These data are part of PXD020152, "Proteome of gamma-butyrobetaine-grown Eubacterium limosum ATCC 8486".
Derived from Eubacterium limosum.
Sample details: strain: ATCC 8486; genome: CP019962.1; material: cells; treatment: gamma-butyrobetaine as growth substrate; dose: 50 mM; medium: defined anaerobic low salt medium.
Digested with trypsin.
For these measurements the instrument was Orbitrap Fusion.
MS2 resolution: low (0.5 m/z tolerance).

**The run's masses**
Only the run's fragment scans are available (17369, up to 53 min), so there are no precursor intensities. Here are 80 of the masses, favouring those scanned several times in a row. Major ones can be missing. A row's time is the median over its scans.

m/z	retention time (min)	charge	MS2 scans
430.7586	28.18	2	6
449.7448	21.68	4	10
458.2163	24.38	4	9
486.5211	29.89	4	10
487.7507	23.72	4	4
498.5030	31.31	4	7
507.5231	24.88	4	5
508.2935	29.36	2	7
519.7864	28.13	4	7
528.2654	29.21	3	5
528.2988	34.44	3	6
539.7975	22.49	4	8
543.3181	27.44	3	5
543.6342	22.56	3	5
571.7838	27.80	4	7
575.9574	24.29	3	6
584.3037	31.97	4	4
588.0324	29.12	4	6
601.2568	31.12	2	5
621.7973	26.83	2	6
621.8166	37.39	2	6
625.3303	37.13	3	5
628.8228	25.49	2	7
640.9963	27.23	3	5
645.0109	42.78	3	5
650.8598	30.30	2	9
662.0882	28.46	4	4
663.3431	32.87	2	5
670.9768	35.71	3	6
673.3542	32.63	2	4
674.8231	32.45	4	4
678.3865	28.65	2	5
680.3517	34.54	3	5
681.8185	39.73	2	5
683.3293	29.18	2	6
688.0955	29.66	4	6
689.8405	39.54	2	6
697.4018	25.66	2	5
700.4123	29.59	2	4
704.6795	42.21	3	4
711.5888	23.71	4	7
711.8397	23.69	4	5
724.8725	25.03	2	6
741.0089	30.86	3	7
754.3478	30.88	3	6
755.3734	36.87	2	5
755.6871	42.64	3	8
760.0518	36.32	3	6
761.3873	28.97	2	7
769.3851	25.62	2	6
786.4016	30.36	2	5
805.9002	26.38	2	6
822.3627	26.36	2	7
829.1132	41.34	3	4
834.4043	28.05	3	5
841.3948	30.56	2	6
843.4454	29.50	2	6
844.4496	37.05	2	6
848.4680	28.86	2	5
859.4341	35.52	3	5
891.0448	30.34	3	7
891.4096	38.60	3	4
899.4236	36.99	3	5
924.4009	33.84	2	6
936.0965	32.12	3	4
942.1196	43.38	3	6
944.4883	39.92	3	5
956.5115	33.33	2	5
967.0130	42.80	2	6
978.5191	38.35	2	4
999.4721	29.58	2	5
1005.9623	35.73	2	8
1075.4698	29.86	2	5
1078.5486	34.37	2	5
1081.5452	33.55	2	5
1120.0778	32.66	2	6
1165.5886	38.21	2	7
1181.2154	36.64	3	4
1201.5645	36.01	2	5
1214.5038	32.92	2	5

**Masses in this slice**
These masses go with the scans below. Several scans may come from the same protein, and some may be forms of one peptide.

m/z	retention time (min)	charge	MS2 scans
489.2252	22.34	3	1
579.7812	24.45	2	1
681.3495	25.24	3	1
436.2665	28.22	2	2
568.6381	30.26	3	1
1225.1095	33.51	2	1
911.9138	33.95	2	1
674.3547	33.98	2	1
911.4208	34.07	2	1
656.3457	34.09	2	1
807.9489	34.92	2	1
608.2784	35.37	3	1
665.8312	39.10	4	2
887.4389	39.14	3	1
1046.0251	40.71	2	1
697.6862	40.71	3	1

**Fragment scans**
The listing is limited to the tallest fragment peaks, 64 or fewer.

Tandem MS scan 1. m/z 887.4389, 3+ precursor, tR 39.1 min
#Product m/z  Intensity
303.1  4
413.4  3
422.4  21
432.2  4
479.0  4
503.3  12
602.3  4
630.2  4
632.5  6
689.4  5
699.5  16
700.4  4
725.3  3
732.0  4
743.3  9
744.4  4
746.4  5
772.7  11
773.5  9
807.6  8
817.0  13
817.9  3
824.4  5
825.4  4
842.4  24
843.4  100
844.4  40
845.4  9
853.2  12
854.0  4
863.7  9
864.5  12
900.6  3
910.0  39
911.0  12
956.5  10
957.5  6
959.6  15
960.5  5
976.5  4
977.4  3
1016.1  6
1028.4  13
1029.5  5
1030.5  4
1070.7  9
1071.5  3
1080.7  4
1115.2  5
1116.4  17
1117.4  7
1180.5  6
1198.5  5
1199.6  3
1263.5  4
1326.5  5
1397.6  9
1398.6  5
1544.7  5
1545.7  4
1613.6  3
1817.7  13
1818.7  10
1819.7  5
Candidate: TAADAAEIVGEGLQAFC[Carbamidomethyl]IPGSVAEQR
Estimated probability: 0.99
Other contenders: n/a
Protein: GGGtGRT protein (B2M23_11425, A0AAC9W3C5)
Peaks accounted for: 303.1 [y2] | 422.4 [y8++] | 432.2 [y3] | 503.3 [y4] | 602.3 [y5] | 630.2 [b7] | 689.4 [y6] | 699.5 [b15++] | 725.3 [b8-H2O] | 732.0 [y13++] | 743.3 [b8] | 744.4 [b8 M+1] | 746.4 [y7] | 772.7 [b16++] | 817.0 [y15++] | 824.4 [b9-H2O] | 842.4 [b9] | 843.4 [y8] | 844.4 [y8 M+1] | 853.2 [b17++] | 900.6 [b18-H2O++] | 910.0 [y17++] | 956.5 [y9] | 957.5 [y9 M+1] | 959.6 [y18++] | 1016.1 [y19++] | 1028.4 [b11] | 1029.5 [b11 M+1] | 1070.7 [b22-H2O++] | 1080.7 [y20++] | 1115.2 [b23++] | 1116.4 [y10 or y21++] | 1180.5 [b13-H2O] | 1198.5 [b13] | 1199.6 [b13 M+1] | 1263.5 [y11] | 1326.5 [b14] | 1397.6 [b15] | 1398.6 [b15 M+1] | 1544.7 [b16] | 1545.7 [b16 M+1] | 1817.7 [b18]

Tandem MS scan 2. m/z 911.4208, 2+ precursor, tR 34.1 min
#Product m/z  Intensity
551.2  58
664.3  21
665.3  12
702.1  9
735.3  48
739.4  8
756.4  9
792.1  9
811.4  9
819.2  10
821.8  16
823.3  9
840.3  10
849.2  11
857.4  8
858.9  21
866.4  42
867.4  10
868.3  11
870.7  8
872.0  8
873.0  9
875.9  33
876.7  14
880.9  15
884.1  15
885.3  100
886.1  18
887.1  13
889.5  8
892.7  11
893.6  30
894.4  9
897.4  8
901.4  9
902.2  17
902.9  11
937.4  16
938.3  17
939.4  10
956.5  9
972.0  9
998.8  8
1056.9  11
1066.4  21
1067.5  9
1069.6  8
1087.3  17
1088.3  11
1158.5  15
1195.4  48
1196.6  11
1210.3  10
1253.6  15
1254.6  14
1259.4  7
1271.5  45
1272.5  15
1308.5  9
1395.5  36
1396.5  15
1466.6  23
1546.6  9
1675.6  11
Candidate: ANGIASLEEAMAIC[Carbamidomethyl]DEK
Estimated probability: 0.99
Other contenders: n/a
Protein: GGGtGRT protein (B2M23_11425, A0AAC9W3C5)
Peaks accounted for: 551.2 [y4] | 664.3 [y5] | 735.3 [y6] | 739.4 [b8-NH3] | 756.4 [b8] | 857.4 [a9] | 866.4 [y7] | 867.4 [y7 M+1] | 868.3 [b9-NH3] | 875.9 [y16++] | 885.3 [b9] | 886.1 [b9 M+1] | 902.2 [precursor-H2O++] | 937.4 [y8] | 938.3 [b10-H2O] | 956.5 [b10] | 1066.4 [y9] | 1067.5 [y9 M+1] | 1087.3 [b11] | 1088.3 [b11 M+1] | 1158.5 [b12] | 1195.4 [y10] | 1196.6 [y10 M+1] | 1253.6 [b13-H2O] | 1254.6 [b13-H2O M+1] | 1271.5 [b13] | 1272.5 [b13 M+1] | 1308.5 [y11] | 1395.5 [y12] | 1396.5 [y12 M+1] | 1466.6 [y13] | 1546.6 [b15] | 1675.6 [b16]

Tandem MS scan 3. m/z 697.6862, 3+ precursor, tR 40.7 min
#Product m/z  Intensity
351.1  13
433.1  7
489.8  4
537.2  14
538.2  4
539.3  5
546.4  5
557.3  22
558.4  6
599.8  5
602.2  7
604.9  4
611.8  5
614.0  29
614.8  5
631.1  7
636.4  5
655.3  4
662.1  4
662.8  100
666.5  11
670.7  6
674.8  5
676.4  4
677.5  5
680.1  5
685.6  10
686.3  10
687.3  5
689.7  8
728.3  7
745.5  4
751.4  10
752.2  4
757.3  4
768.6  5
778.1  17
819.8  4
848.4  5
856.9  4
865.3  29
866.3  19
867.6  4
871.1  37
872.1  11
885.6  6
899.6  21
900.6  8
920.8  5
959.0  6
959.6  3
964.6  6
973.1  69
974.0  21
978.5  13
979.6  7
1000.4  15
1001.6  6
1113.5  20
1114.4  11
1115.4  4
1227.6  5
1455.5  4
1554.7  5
Candidate: VGEASIEAGADLINDVWGFK
Estimated probability: 0.99
Other contenders: n/a
Protein: Dihydropteroate synthase (B2M23_09825, A0AAC9W3E6)
Peaks accounted for: 351.1 [y3] | 433.1 [y7++] | 489.8 [y8++] | 537.2 [y4] | 538.2 [y4 M+1] | 539.3 [b6-H2O] | 546.4 [y9++] | 557.3 [b6 or b12++] | 604.9 [b13-H2O++] | 614.0 [b13++] | 636.4 [y5] | 670.7 [b14++] | 686.3 [b7] | 687.3 [b7 M+1] | 728.3 [b15++] | 751.4 [y6] | 752.2 [y6 M+1] | 757.3 [b8] | 778.1 [b16++] | 848.4 [y7-NH3] | 865.3 [y7] | 866.3 [y7 M+1] | 871.1 [b17++] | 899.6 [b18++] | 959.0 [y18-H2O++] | 973.1 [b19++] | 978.5 [y8] | 979.6 [y8 M+1] | 1000.4 [b11] | 1001.6 [b11 M+1] | 1113.5 [b12] | 1114.4 [b12 M+1] | 1554.7 [b16]

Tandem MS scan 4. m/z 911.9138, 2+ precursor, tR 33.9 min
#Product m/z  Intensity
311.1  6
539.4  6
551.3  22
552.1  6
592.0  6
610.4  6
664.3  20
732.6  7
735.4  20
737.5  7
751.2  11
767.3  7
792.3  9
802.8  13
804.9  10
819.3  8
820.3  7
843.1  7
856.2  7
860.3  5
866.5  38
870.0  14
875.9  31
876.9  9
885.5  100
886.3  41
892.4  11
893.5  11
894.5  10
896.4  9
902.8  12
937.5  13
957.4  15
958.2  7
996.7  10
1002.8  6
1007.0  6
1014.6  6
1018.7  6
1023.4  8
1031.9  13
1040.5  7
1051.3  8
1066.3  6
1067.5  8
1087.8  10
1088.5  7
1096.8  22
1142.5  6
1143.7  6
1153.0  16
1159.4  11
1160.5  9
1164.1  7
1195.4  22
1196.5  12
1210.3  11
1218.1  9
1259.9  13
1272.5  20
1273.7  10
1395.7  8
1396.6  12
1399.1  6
Relative to scan 2, this peptide measures about 0.99 Da heavier. The peaks in common include scan 2's y4, y5, y6, y7, y8, y9, y10 and y12.
Candidate: AN[Deamidated]GIASLEEAMAIC[Carbamidomethyl]DEK
Estimated probability: 0.65
Other contenders: n/a
Protein: GGGtGRT protein (B2M23_11425, A0AAC9W3C5), if the peptide is right
Peaks accounted for: 551.3 [y4] | 552.1 [y4 M+1] | 610.4 [b7-H2O] | 664.3 [y5] | 735.4 [y6] | 866.5 [y7] | 886.3 [b9] | 902.8 [precursor-H2O++] | 937.5 [y8] | 957.4 [b10] | 1066.3 [y9] | 1088.5 [b11] | 1142.5 [b12-NH3] | 1159.4 [b12] | 1160.5 [b12 M+1] | 1195.4 [y10] | 1196.5 [y10 M+1] | 1272.5 [b13] | 1395.7 [y12]

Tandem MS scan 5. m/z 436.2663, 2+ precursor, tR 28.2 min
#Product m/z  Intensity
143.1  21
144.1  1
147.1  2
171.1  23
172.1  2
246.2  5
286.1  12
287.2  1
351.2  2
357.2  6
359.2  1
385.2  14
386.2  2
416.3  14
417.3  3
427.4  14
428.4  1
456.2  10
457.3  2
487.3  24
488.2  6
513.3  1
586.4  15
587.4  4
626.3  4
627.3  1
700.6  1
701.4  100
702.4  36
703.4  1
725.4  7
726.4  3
Candidate: GIDVAGIVK
Estimated probability: 0.99
Other contenders: n/a
Protein: GGGtGRT protein (B2M23_11425, A0AAC9W3C5)
Peaks accounted for: 143.1 [a2] | 147.1 [y1] | 171.1 [b2] | 246.2 [y2] | 286.1 [b3] | 357.2 [a4] | 359.2 [y3] | 385.2 [b4] | 386.2 [b4 M+1] | 416.3 [y4] | 417.3 [y4 M+1] | 427.4 [precursor-H2O++] | 456.2 [b5] | 457.3 [b5 M+1] | 487.3 [y5] | 488.2 [y5 M+1] | 586.4 [y6] | 587.4 [y6 M+1] | 626.3 [b7] | 627.3 [b7 M+1] | 701.4 [y7] | 702.4 [y7 M+1] | 725.4 [b8] | 726.4 [b8 M+1]

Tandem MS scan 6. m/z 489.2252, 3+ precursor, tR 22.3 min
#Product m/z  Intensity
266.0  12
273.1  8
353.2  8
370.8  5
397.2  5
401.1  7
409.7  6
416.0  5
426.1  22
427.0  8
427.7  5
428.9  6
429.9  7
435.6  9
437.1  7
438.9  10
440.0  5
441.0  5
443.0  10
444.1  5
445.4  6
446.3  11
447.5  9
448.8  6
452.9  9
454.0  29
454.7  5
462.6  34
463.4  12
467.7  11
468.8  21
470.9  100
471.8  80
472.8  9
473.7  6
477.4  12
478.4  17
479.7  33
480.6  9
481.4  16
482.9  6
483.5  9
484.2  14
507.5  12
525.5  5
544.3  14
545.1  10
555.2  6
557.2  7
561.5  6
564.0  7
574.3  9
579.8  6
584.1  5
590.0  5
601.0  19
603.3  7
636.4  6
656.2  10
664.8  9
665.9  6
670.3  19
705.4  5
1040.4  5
Candidate: HQIPC[Carbamidomethyl]C[Carbamidomethyl]LMHNR
Estimated probability: 0.99
Other contenders: n/a
Protein: Dihydropteroate synthase (B2M23_09825, A0AAC9W3E6)
Peaks accounted for: 266.0 [b2] | 426.1 [y3] | 427.0 [y3 M+1] | 446.3 [b7-H2O++] | 483.5 [precursor-H2O+++] | 544.3 [y8++] | 557.2 [y4] | 601.0 [y9++] | 664.8 [y10++] | 670.3 [y5] | 1040.4 [b8]

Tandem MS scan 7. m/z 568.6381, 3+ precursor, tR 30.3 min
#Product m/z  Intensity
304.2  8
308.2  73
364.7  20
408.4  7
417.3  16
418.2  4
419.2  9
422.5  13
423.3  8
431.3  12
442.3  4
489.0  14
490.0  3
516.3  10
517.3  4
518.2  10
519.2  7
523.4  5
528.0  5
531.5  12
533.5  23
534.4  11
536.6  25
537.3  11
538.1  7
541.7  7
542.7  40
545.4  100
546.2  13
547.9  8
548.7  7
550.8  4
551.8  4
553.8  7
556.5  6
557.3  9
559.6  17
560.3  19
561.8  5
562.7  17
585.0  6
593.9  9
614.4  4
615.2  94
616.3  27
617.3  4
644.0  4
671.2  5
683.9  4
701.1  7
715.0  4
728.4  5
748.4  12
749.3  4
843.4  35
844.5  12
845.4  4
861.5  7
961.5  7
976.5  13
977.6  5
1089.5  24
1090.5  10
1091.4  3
Candidate: KSFIGNTLDLPVDER
Estimated probability: 0.99
Other contenders: n/a
Protein: Dihydropteroate synthase (B2M23_09825, A0AAC9W3E6)
Peaks accounted for: 304.2 [y2] | 308.2 [y5++] | 364.7 [y6++] | 419.2 [y3] | 422.5 [y7++ or b8-H2O++] | 431.3 [b8++] | 489.0 [b9++] | 516.3 [b5-NH3] | 517.3 [b5-NH3 M+1] | 518.2 [y4] | 545.4 [b10++] | 562.7 [precursor-H2O+++] | 593.9 [b11++] | 615.2 [y5] | 616.3 [y5 M+1] | 728.4 [y6] | 748.4 [b7] | 749.3 [b7 M+1] | 843.4 [y7] | 844.5 [y7 M+1] | 861.5 [b8] | 976.5 [b9] | 977.6 [b9 M+1] | 1089.5 [b10] | 1090.5 [b10 M+1]

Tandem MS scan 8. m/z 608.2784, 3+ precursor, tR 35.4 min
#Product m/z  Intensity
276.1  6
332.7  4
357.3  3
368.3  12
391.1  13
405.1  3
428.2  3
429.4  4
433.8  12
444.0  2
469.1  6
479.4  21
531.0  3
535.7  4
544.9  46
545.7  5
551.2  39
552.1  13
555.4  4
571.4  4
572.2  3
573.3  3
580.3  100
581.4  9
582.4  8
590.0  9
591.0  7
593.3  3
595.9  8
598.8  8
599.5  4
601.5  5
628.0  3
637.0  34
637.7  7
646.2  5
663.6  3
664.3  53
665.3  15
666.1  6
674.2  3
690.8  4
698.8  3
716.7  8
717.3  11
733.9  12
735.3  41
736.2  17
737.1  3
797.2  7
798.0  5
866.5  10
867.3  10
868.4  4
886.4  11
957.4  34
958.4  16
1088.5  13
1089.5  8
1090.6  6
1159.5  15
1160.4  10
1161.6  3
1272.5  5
Relative to scan 2, the neutral mass is about 0.99 Da heavier. Recurring here: that scan's y4, y5, y6 and y7.
Candidate: AN[Deamidated]GIASLEEAMAIC[Carbamidomethyl]DEK
Estimated probability: 0.95
Other contenders: n/a
Protein: GGGtGRT protein (B2M23_11425, A0AAC9W3C5)
Peaks accounted for: 276.1 [y2] | 332.7 [y5++] | 357.3 [b4] | 368.3 [y6++] | 391.1 [y3] | 428.2 [b5] | 433.8 [y7++] | 444.0 [b9++] | 479.4 [b10++] | 535.7 [b11-H2O++] | 544.9 [b11++] | 551.2 [y4] | 552.1 [y4 M+1] | 571.4 [b12-H2O++] | 580.3 [b12++] | 637.0 [b13++] | 664.3 [y5] | 665.3 [y5 M+1] | 716.7 [b14++] | 733.9 [y13++] | 735.3 [y6] | 736.2 [y6 M+1] | 866.5 [y7] | 867.3 [y16-H2O++] | 886.4 [b9] | 957.4 [b10] | 958.4 [b10 M+1] | 1088.5 [b11] | 1089.5 [b11 M+1] | 1159.5 [b12] | 1160.4 [b12 M+1] | 1272.5 [b13]

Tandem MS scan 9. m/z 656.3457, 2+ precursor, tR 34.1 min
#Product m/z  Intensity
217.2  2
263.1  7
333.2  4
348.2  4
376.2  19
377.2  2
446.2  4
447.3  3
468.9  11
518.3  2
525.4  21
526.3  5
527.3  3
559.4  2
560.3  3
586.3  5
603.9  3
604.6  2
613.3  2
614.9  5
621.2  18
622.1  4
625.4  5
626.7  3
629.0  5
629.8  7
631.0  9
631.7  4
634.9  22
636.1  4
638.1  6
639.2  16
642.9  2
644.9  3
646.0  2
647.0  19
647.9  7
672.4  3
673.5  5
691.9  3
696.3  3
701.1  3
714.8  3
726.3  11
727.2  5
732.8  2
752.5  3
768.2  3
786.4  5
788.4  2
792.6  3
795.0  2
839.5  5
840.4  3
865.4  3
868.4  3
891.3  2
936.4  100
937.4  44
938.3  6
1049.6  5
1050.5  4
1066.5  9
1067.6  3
Candidate: FDIPISIDTYK
Estimated probability: 0.99
Other contenders: n/a
Protein: Dihydropteroate synthase (B2M23_09825, A0AAC9W3E6)
Peaks accounted for: 263.1 [b2] | 348.2 [a3] | 376.2 [b3] | 377.2 [b3 M+1] | 468.9 [y8++] | 525.4 [y9++] | 586.3 [b5] | 639.2 [y5] | 647.0 [precursor-H2O++] | 673.5 [b6] | 726.3 [y6] | 727.2 [y6 M+1] | 786.4 [b7] | 839.5 [y7] | 840.4 [y7 M+1] | 936.4 [y8] | 937.4 [y8 M+1] | 1049.6 [y9] | 1050.5 [y9 M+1]

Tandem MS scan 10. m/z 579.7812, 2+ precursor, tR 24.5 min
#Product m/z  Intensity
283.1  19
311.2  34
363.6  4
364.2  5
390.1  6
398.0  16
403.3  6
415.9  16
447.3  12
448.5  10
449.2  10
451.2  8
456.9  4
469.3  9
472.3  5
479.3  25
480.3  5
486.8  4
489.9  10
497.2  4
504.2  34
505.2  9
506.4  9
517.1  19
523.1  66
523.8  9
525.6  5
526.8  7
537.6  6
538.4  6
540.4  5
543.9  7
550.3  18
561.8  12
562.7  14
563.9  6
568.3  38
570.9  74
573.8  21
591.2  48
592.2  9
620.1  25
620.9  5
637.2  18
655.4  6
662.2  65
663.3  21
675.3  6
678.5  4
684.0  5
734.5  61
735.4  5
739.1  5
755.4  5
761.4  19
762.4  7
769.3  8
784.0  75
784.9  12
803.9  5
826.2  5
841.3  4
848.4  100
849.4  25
Candidate: YFSVASGGGTGR
Estimated probability: 0.99
Other contenders: n/a
Protein: GGGtGRT protein (B2M23_11425, A0AAC9W3C5)
Peaks accounted for: 283.1 [a2] | 311.2 [b2] | 390.1 [y4] | 398.0 [b3] | 447.3 [y5] | 469.3 [a4] | 479.3 [b4-H2O] | 480.3 [b4-H2O M+1] | 497.2 [b4] | 504.2 [y6] | 505.2 [y6 M+1] | 540.4 [a5] | 550.3 [b5-H2O] | 568.3 [b5] | 570.9 [precursor-H2O++] | 591.2 [y7] | 592.2 [y7 M+1] | 637.2 [b6-H2O] | 655.4 [b6] | 662.2 [y8] | 663.3 [y8 M+1] | 761.4 [y9] | 762.4 [y9 M+1] | 769.3 [b8] | 826.2 [b9] | 848.4 [y10] | 849.4 [y10 M+1]

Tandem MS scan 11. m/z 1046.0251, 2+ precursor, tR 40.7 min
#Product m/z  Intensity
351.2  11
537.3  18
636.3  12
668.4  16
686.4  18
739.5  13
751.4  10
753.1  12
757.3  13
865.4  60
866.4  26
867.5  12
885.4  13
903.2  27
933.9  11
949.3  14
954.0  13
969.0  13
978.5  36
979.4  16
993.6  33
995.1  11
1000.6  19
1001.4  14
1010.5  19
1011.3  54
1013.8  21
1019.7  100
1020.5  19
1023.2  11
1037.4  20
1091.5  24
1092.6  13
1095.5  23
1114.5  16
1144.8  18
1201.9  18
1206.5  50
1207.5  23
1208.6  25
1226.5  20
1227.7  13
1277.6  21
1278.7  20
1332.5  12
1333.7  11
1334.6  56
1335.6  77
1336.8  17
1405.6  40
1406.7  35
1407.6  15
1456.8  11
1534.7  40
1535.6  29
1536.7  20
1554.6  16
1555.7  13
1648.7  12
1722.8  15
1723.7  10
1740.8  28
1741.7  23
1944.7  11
The same neutral mass as scan 3, at another charge and at about the same time. Shared peaks include that scan's b8, b16, y3, y4, y5, y6, y7 and y8.
Candidate: VGEASIEAGADLINDVWGFK
Estimated probability: 0.99
Other contenders: n/a
Protein: Dihydropteroate synthase (B2M23_09825, A0AAC9W3E6)
Peaks accounted for: 351.2 [y3] | 537.3 [y4] | 636.3 [y5] | 686.4 [b7] | 739.5 [b8-H2O] | 751.4 [y6] | 757.3 [b8] | 865.4 [y7] | 866.4 [y7 M+1] | 885.4 [b10] | 978.5 [y8] | 979.4 [y8 M+1] | 1091.5 [y9] | 1092.6 [y9 M+1] | 1095.5 [b12-H2O] | 1206.5 [y10] | 1207.5 [y10 M+1] | 1208.6 [b13-H2O] | 1226.5 [b13] | 1227.7 [b13 M+1] | 1277.6 [y11] | 1278.7 [y11 M+1] | 1334.6 [y12] | 1405.6 [y13] | 1406.7 [y13 M+1] | 1534.7 [y14] | 1535.6 [y14 M+1] | 1554.6 [b16] | 1555.7 [b16 M+1] | 1722.8 [b17-H2O] | 1723.7 [b17-H2O M+1] | 1740.8 [b17] | 1741.7 [b17 M+1]

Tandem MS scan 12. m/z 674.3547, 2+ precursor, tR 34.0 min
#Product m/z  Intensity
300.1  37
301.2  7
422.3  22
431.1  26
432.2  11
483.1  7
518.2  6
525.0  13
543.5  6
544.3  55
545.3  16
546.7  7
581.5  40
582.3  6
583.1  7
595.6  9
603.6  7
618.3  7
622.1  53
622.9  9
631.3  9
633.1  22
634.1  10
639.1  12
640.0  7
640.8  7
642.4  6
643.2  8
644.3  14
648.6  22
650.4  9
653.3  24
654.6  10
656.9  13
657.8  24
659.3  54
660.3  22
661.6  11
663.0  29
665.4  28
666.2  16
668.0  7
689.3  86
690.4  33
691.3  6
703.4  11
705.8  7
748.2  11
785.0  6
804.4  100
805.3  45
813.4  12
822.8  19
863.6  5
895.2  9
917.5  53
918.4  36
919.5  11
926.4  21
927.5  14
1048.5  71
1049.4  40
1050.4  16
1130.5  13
Candidate: DAIMLDPGIGFAK
Estimated probability: 0.99
Other contenders: n/a
Protein: Dihydropteroate synthase (B2M23_09825, A0AAC9W3E6)
Peaks accounted for: 300.1 [b3] | 422.3 [y4] | 431.1 [b4] | 518.2 [y5-NH3] | 525.0 [y10++] | 544.3 [b5] | 545.3 [b5 M+1] | 581.5 [y11++] | 659.3 [b6] | 660.3 [b6 M+1] | 665.4 [precursor-H2O++] | 689.3 [y7] | 690.4 [y7 M+1] | 804.4 [y8] | 805.3 [y8 M+1] | 813.4 [b8] | 917.5 [y9] | 918.4 [y9 M+1] | 926.4 [b9] | 927.5 [b9 M+1] | 1048.5 [y10] | 1049.4 [y10 M+1] | 1130.5 [b11]

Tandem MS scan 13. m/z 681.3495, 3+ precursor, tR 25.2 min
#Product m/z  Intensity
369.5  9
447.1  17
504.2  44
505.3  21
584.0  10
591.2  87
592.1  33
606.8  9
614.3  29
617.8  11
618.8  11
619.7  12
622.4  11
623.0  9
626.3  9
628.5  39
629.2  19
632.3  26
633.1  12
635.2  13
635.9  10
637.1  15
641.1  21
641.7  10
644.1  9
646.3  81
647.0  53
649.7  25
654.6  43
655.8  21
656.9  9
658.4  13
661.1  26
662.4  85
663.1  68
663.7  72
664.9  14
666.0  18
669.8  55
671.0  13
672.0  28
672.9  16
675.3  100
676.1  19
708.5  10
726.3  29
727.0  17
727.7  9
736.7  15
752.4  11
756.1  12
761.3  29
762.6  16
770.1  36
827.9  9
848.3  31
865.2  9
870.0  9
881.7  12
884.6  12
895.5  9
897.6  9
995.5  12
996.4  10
Compared with scan 10, the neutral mass is about 883.48 Da heavier. Shared peaks include scan 10's y5, y6, y7, y8, y9 and y10.
Candidate: EALEQGKKYFSVASGGGTGR
Estimated probability: 0.99
Other contenders: n/a
Protein: GGGtGRT protein (B2M23_11425, A0AAC9W3C5)
Peaks accounted for: 447.1 [y5] | 504.2 [y6] | 591.2 [y7] | 592.1 [y7 M+1] | 644.1 [y13++] | 662.4 [y8] | 675.3 [precursor-H2O+++] | 726.3 [b13++] | 761.3 [y9] | 770.1 [b14++] | 848.3 [y10] | 995.5 [y11]

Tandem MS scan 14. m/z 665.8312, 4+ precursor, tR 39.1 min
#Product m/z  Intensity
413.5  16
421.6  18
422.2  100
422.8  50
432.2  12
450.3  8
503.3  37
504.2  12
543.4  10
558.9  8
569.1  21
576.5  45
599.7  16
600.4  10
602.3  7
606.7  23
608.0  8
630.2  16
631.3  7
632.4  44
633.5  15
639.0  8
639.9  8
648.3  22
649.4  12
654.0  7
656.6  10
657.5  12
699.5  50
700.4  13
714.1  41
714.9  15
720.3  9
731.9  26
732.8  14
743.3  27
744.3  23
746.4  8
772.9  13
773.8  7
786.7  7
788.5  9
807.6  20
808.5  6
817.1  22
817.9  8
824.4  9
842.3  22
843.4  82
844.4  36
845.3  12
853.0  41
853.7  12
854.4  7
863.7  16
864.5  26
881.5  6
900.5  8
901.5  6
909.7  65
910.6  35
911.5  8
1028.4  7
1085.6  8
The same neutral mass as scan 1, in a different charge state and at about the same time. Shared peaks include scan 1's b17++, y3, y4, y5, y7, y8, y13++ and y15++.
Candidate: TAADAAEIVGEGLQAFC[Carbamidomethyl]IPGSVAEQR
Estimated probability: 0.99
Other contenders: n/a
Protein: GGGtGRT protein (B2M23_11425, A0AAC9W3C5)
Peaks accounted for: 432.2 [y3] | 503.3 [y4] | 504.2 [y4 M+1] | 558.9 [y10++] | 599.7 [b13++] | 602.3 [y5] | 630.2 [b7] | 631.3 [b7 M+1] | 632.4 [y11++] | 699.5 [b15++] | 731.9 [y13++] | 743.3 [b8] | 746.4 [y7] | 772.9 [b16++] | 788.5 [y14++] | 817.1 [y15++] | 824.4 [b9-H2O] | 842.3 [b9] | 843.4 [y8] | 844.4 [y8 M+1] | 853.0 [b17++] | 900.5 [b18-H2O++] | 909.7 [b18++ or y17++] | 1028.4 [b11] | 1085.6 [b12]

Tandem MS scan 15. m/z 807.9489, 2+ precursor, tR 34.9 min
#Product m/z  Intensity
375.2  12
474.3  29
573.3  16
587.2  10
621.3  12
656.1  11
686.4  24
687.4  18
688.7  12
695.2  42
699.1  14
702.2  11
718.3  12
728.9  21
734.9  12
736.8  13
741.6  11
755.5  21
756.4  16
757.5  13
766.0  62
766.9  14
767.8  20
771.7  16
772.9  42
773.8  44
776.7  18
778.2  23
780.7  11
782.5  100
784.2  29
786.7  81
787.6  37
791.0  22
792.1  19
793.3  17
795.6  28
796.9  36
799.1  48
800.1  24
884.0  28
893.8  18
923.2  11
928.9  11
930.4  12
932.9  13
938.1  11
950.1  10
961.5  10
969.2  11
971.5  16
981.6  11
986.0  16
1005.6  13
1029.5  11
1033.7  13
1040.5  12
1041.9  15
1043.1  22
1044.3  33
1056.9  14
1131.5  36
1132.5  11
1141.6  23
Candidate: IISGLC[Carbamidomethyl]DGLLVVEAR
Estimated probability: 0.99
Other contenders: n/a
Protein: DNA processing protein DprA (B2M23_19145, A0AAC9QXR1)
Peaks accounted for: 375.2 [y3] | 474.3 [y4] | 573.3 [y5] | 686.4 [y6] | 695.2 [y13++] | 782.5 [y7-NH3] | 799.1 [precursor-H2O++] | 971.5 [y9] | 1131.5 [y10] | 1132.5 [y10 M+1] | 1141.6 [b11]

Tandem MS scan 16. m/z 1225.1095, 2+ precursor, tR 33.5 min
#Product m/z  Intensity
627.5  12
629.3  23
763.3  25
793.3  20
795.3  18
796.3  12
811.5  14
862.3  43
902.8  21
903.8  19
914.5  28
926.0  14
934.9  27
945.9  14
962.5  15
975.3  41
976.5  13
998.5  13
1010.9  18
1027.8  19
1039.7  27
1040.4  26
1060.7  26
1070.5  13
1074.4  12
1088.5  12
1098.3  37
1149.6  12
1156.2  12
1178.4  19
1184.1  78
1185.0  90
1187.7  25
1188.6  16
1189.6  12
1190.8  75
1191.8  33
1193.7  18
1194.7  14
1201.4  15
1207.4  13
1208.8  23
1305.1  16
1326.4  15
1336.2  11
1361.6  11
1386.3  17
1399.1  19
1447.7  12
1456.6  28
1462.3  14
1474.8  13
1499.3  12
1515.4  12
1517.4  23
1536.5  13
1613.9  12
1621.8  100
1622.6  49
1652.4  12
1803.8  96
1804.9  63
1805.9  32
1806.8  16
Candidate: VTEALLSNPGSYEIIVEDNNGSK
Estimated probability: 0.90
Other contenders: n/a
Protein: Uncharacterized protein (B2M23_14050, A0AAC9QVU2)
Peaks accounted for: 627.5 [b6] | 763.3 [y7] | 811.5 [b8-NH3 or y15++] | 862.3 [y8] | 975.3 [y9] | 976.5 [y9 M+1] | 1060.7 [y20++] | 1070.5 [y10-H2O] | 1088.5 [y10] | 1361.6 [b13] | 1456.6 [b14-H2O] | 1474.8 [b14] | 1621.8 [y15] | 1622.6 [y15 M+1]

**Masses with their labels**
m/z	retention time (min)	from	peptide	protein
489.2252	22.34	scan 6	HQIPC[Carbamidomethyl]C[Carbamidomethyl]LMHNR	Dihydropteroate synthase (A0AAC9W3E6)
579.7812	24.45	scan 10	YFSVASGGGTGR	GGGtGRT protein (A0AAC9W3C5)
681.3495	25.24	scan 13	EALEQGKKYFSVASGGGTGR	GGGtGRT protein (A0AAC9W3C5)
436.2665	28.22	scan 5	GIDVAGIVK	GGGtGRT protein (A0AAC9W3C5)
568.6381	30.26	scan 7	KSFIGNTLDLPVDER	Dihydropteroate synthase (A0AAC9W3E6)
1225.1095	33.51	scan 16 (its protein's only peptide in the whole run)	VTEALLSNPGSYEIIVEDNNGSK	Uncharacterized protein (A0AAC9QVU2) (rests on one peptide)
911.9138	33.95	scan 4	AN[Deamidated]GIASLEEAMAIC[Carbamidomethyl]DEK (uncertain)	GGGtGRT protein (A0AAC9W3C5), if the peptide is right
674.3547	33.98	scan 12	DAIMLDPGIGFAK	Dihydropteroate synthase (A0AAC9W3E6)
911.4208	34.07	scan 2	ANGIASLEEAMAIC[Carbamidomethyl]DEK	GGGtGRT protein (A0AAC9W3C5)
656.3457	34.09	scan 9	FDIPISIDTYK	Dihydropteroate synthase (A0AAC9W3E6)
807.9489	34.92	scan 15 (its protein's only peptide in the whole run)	IISGLC[Carbamidomethyl]DGLLVVEAR	DNA processing protein DprA (A0AAC9QXR1) (rests on one peptide)
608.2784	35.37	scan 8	AN[Deamidated]GIASLEEAMAIC[Carbamidomethyl]DEK	GGGtGRT protein (A0AAC9W3C5)
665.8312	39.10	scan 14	TAADAAEIVGEGLQAFC[Carbamidomethyl]IPGSVAEQR	GGGtGRT protein (A0AAC9W3C5)
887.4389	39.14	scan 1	TAADAAEIVGEGLQAFC[Carbamidomethyl]IPGSVAEQR	GGGtGRT protein (A0AAC9W3C5)
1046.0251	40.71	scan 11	VGEASIEAGADLINDVWGFK	Dihydropteroate synthase (A0AAC9W3E6)
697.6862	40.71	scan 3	VGEASIEAGADLINDVWGFK	Dihydropteroate synthase (A0AAC9W3E6)

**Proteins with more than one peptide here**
- Scans 1, 2, 5, 8, 10, 13 and 14: 5 peptides of GGGtGRT protein (B2M23_11425, A0AAC9W3C5). These scans cover residues 20-45, 73-98 and 245-264 of its 332 residues. Scan 4 may belong here too.
- Scans 3, 6, 7, 9, 11 and 12: 5 peptides of Dihydropteroate synthase (B2M23_09825, A0AAC9W3E6). These scans cover residues 88-98, 101-120, 132-142, 173-185 and 214-228 of its 268 residues.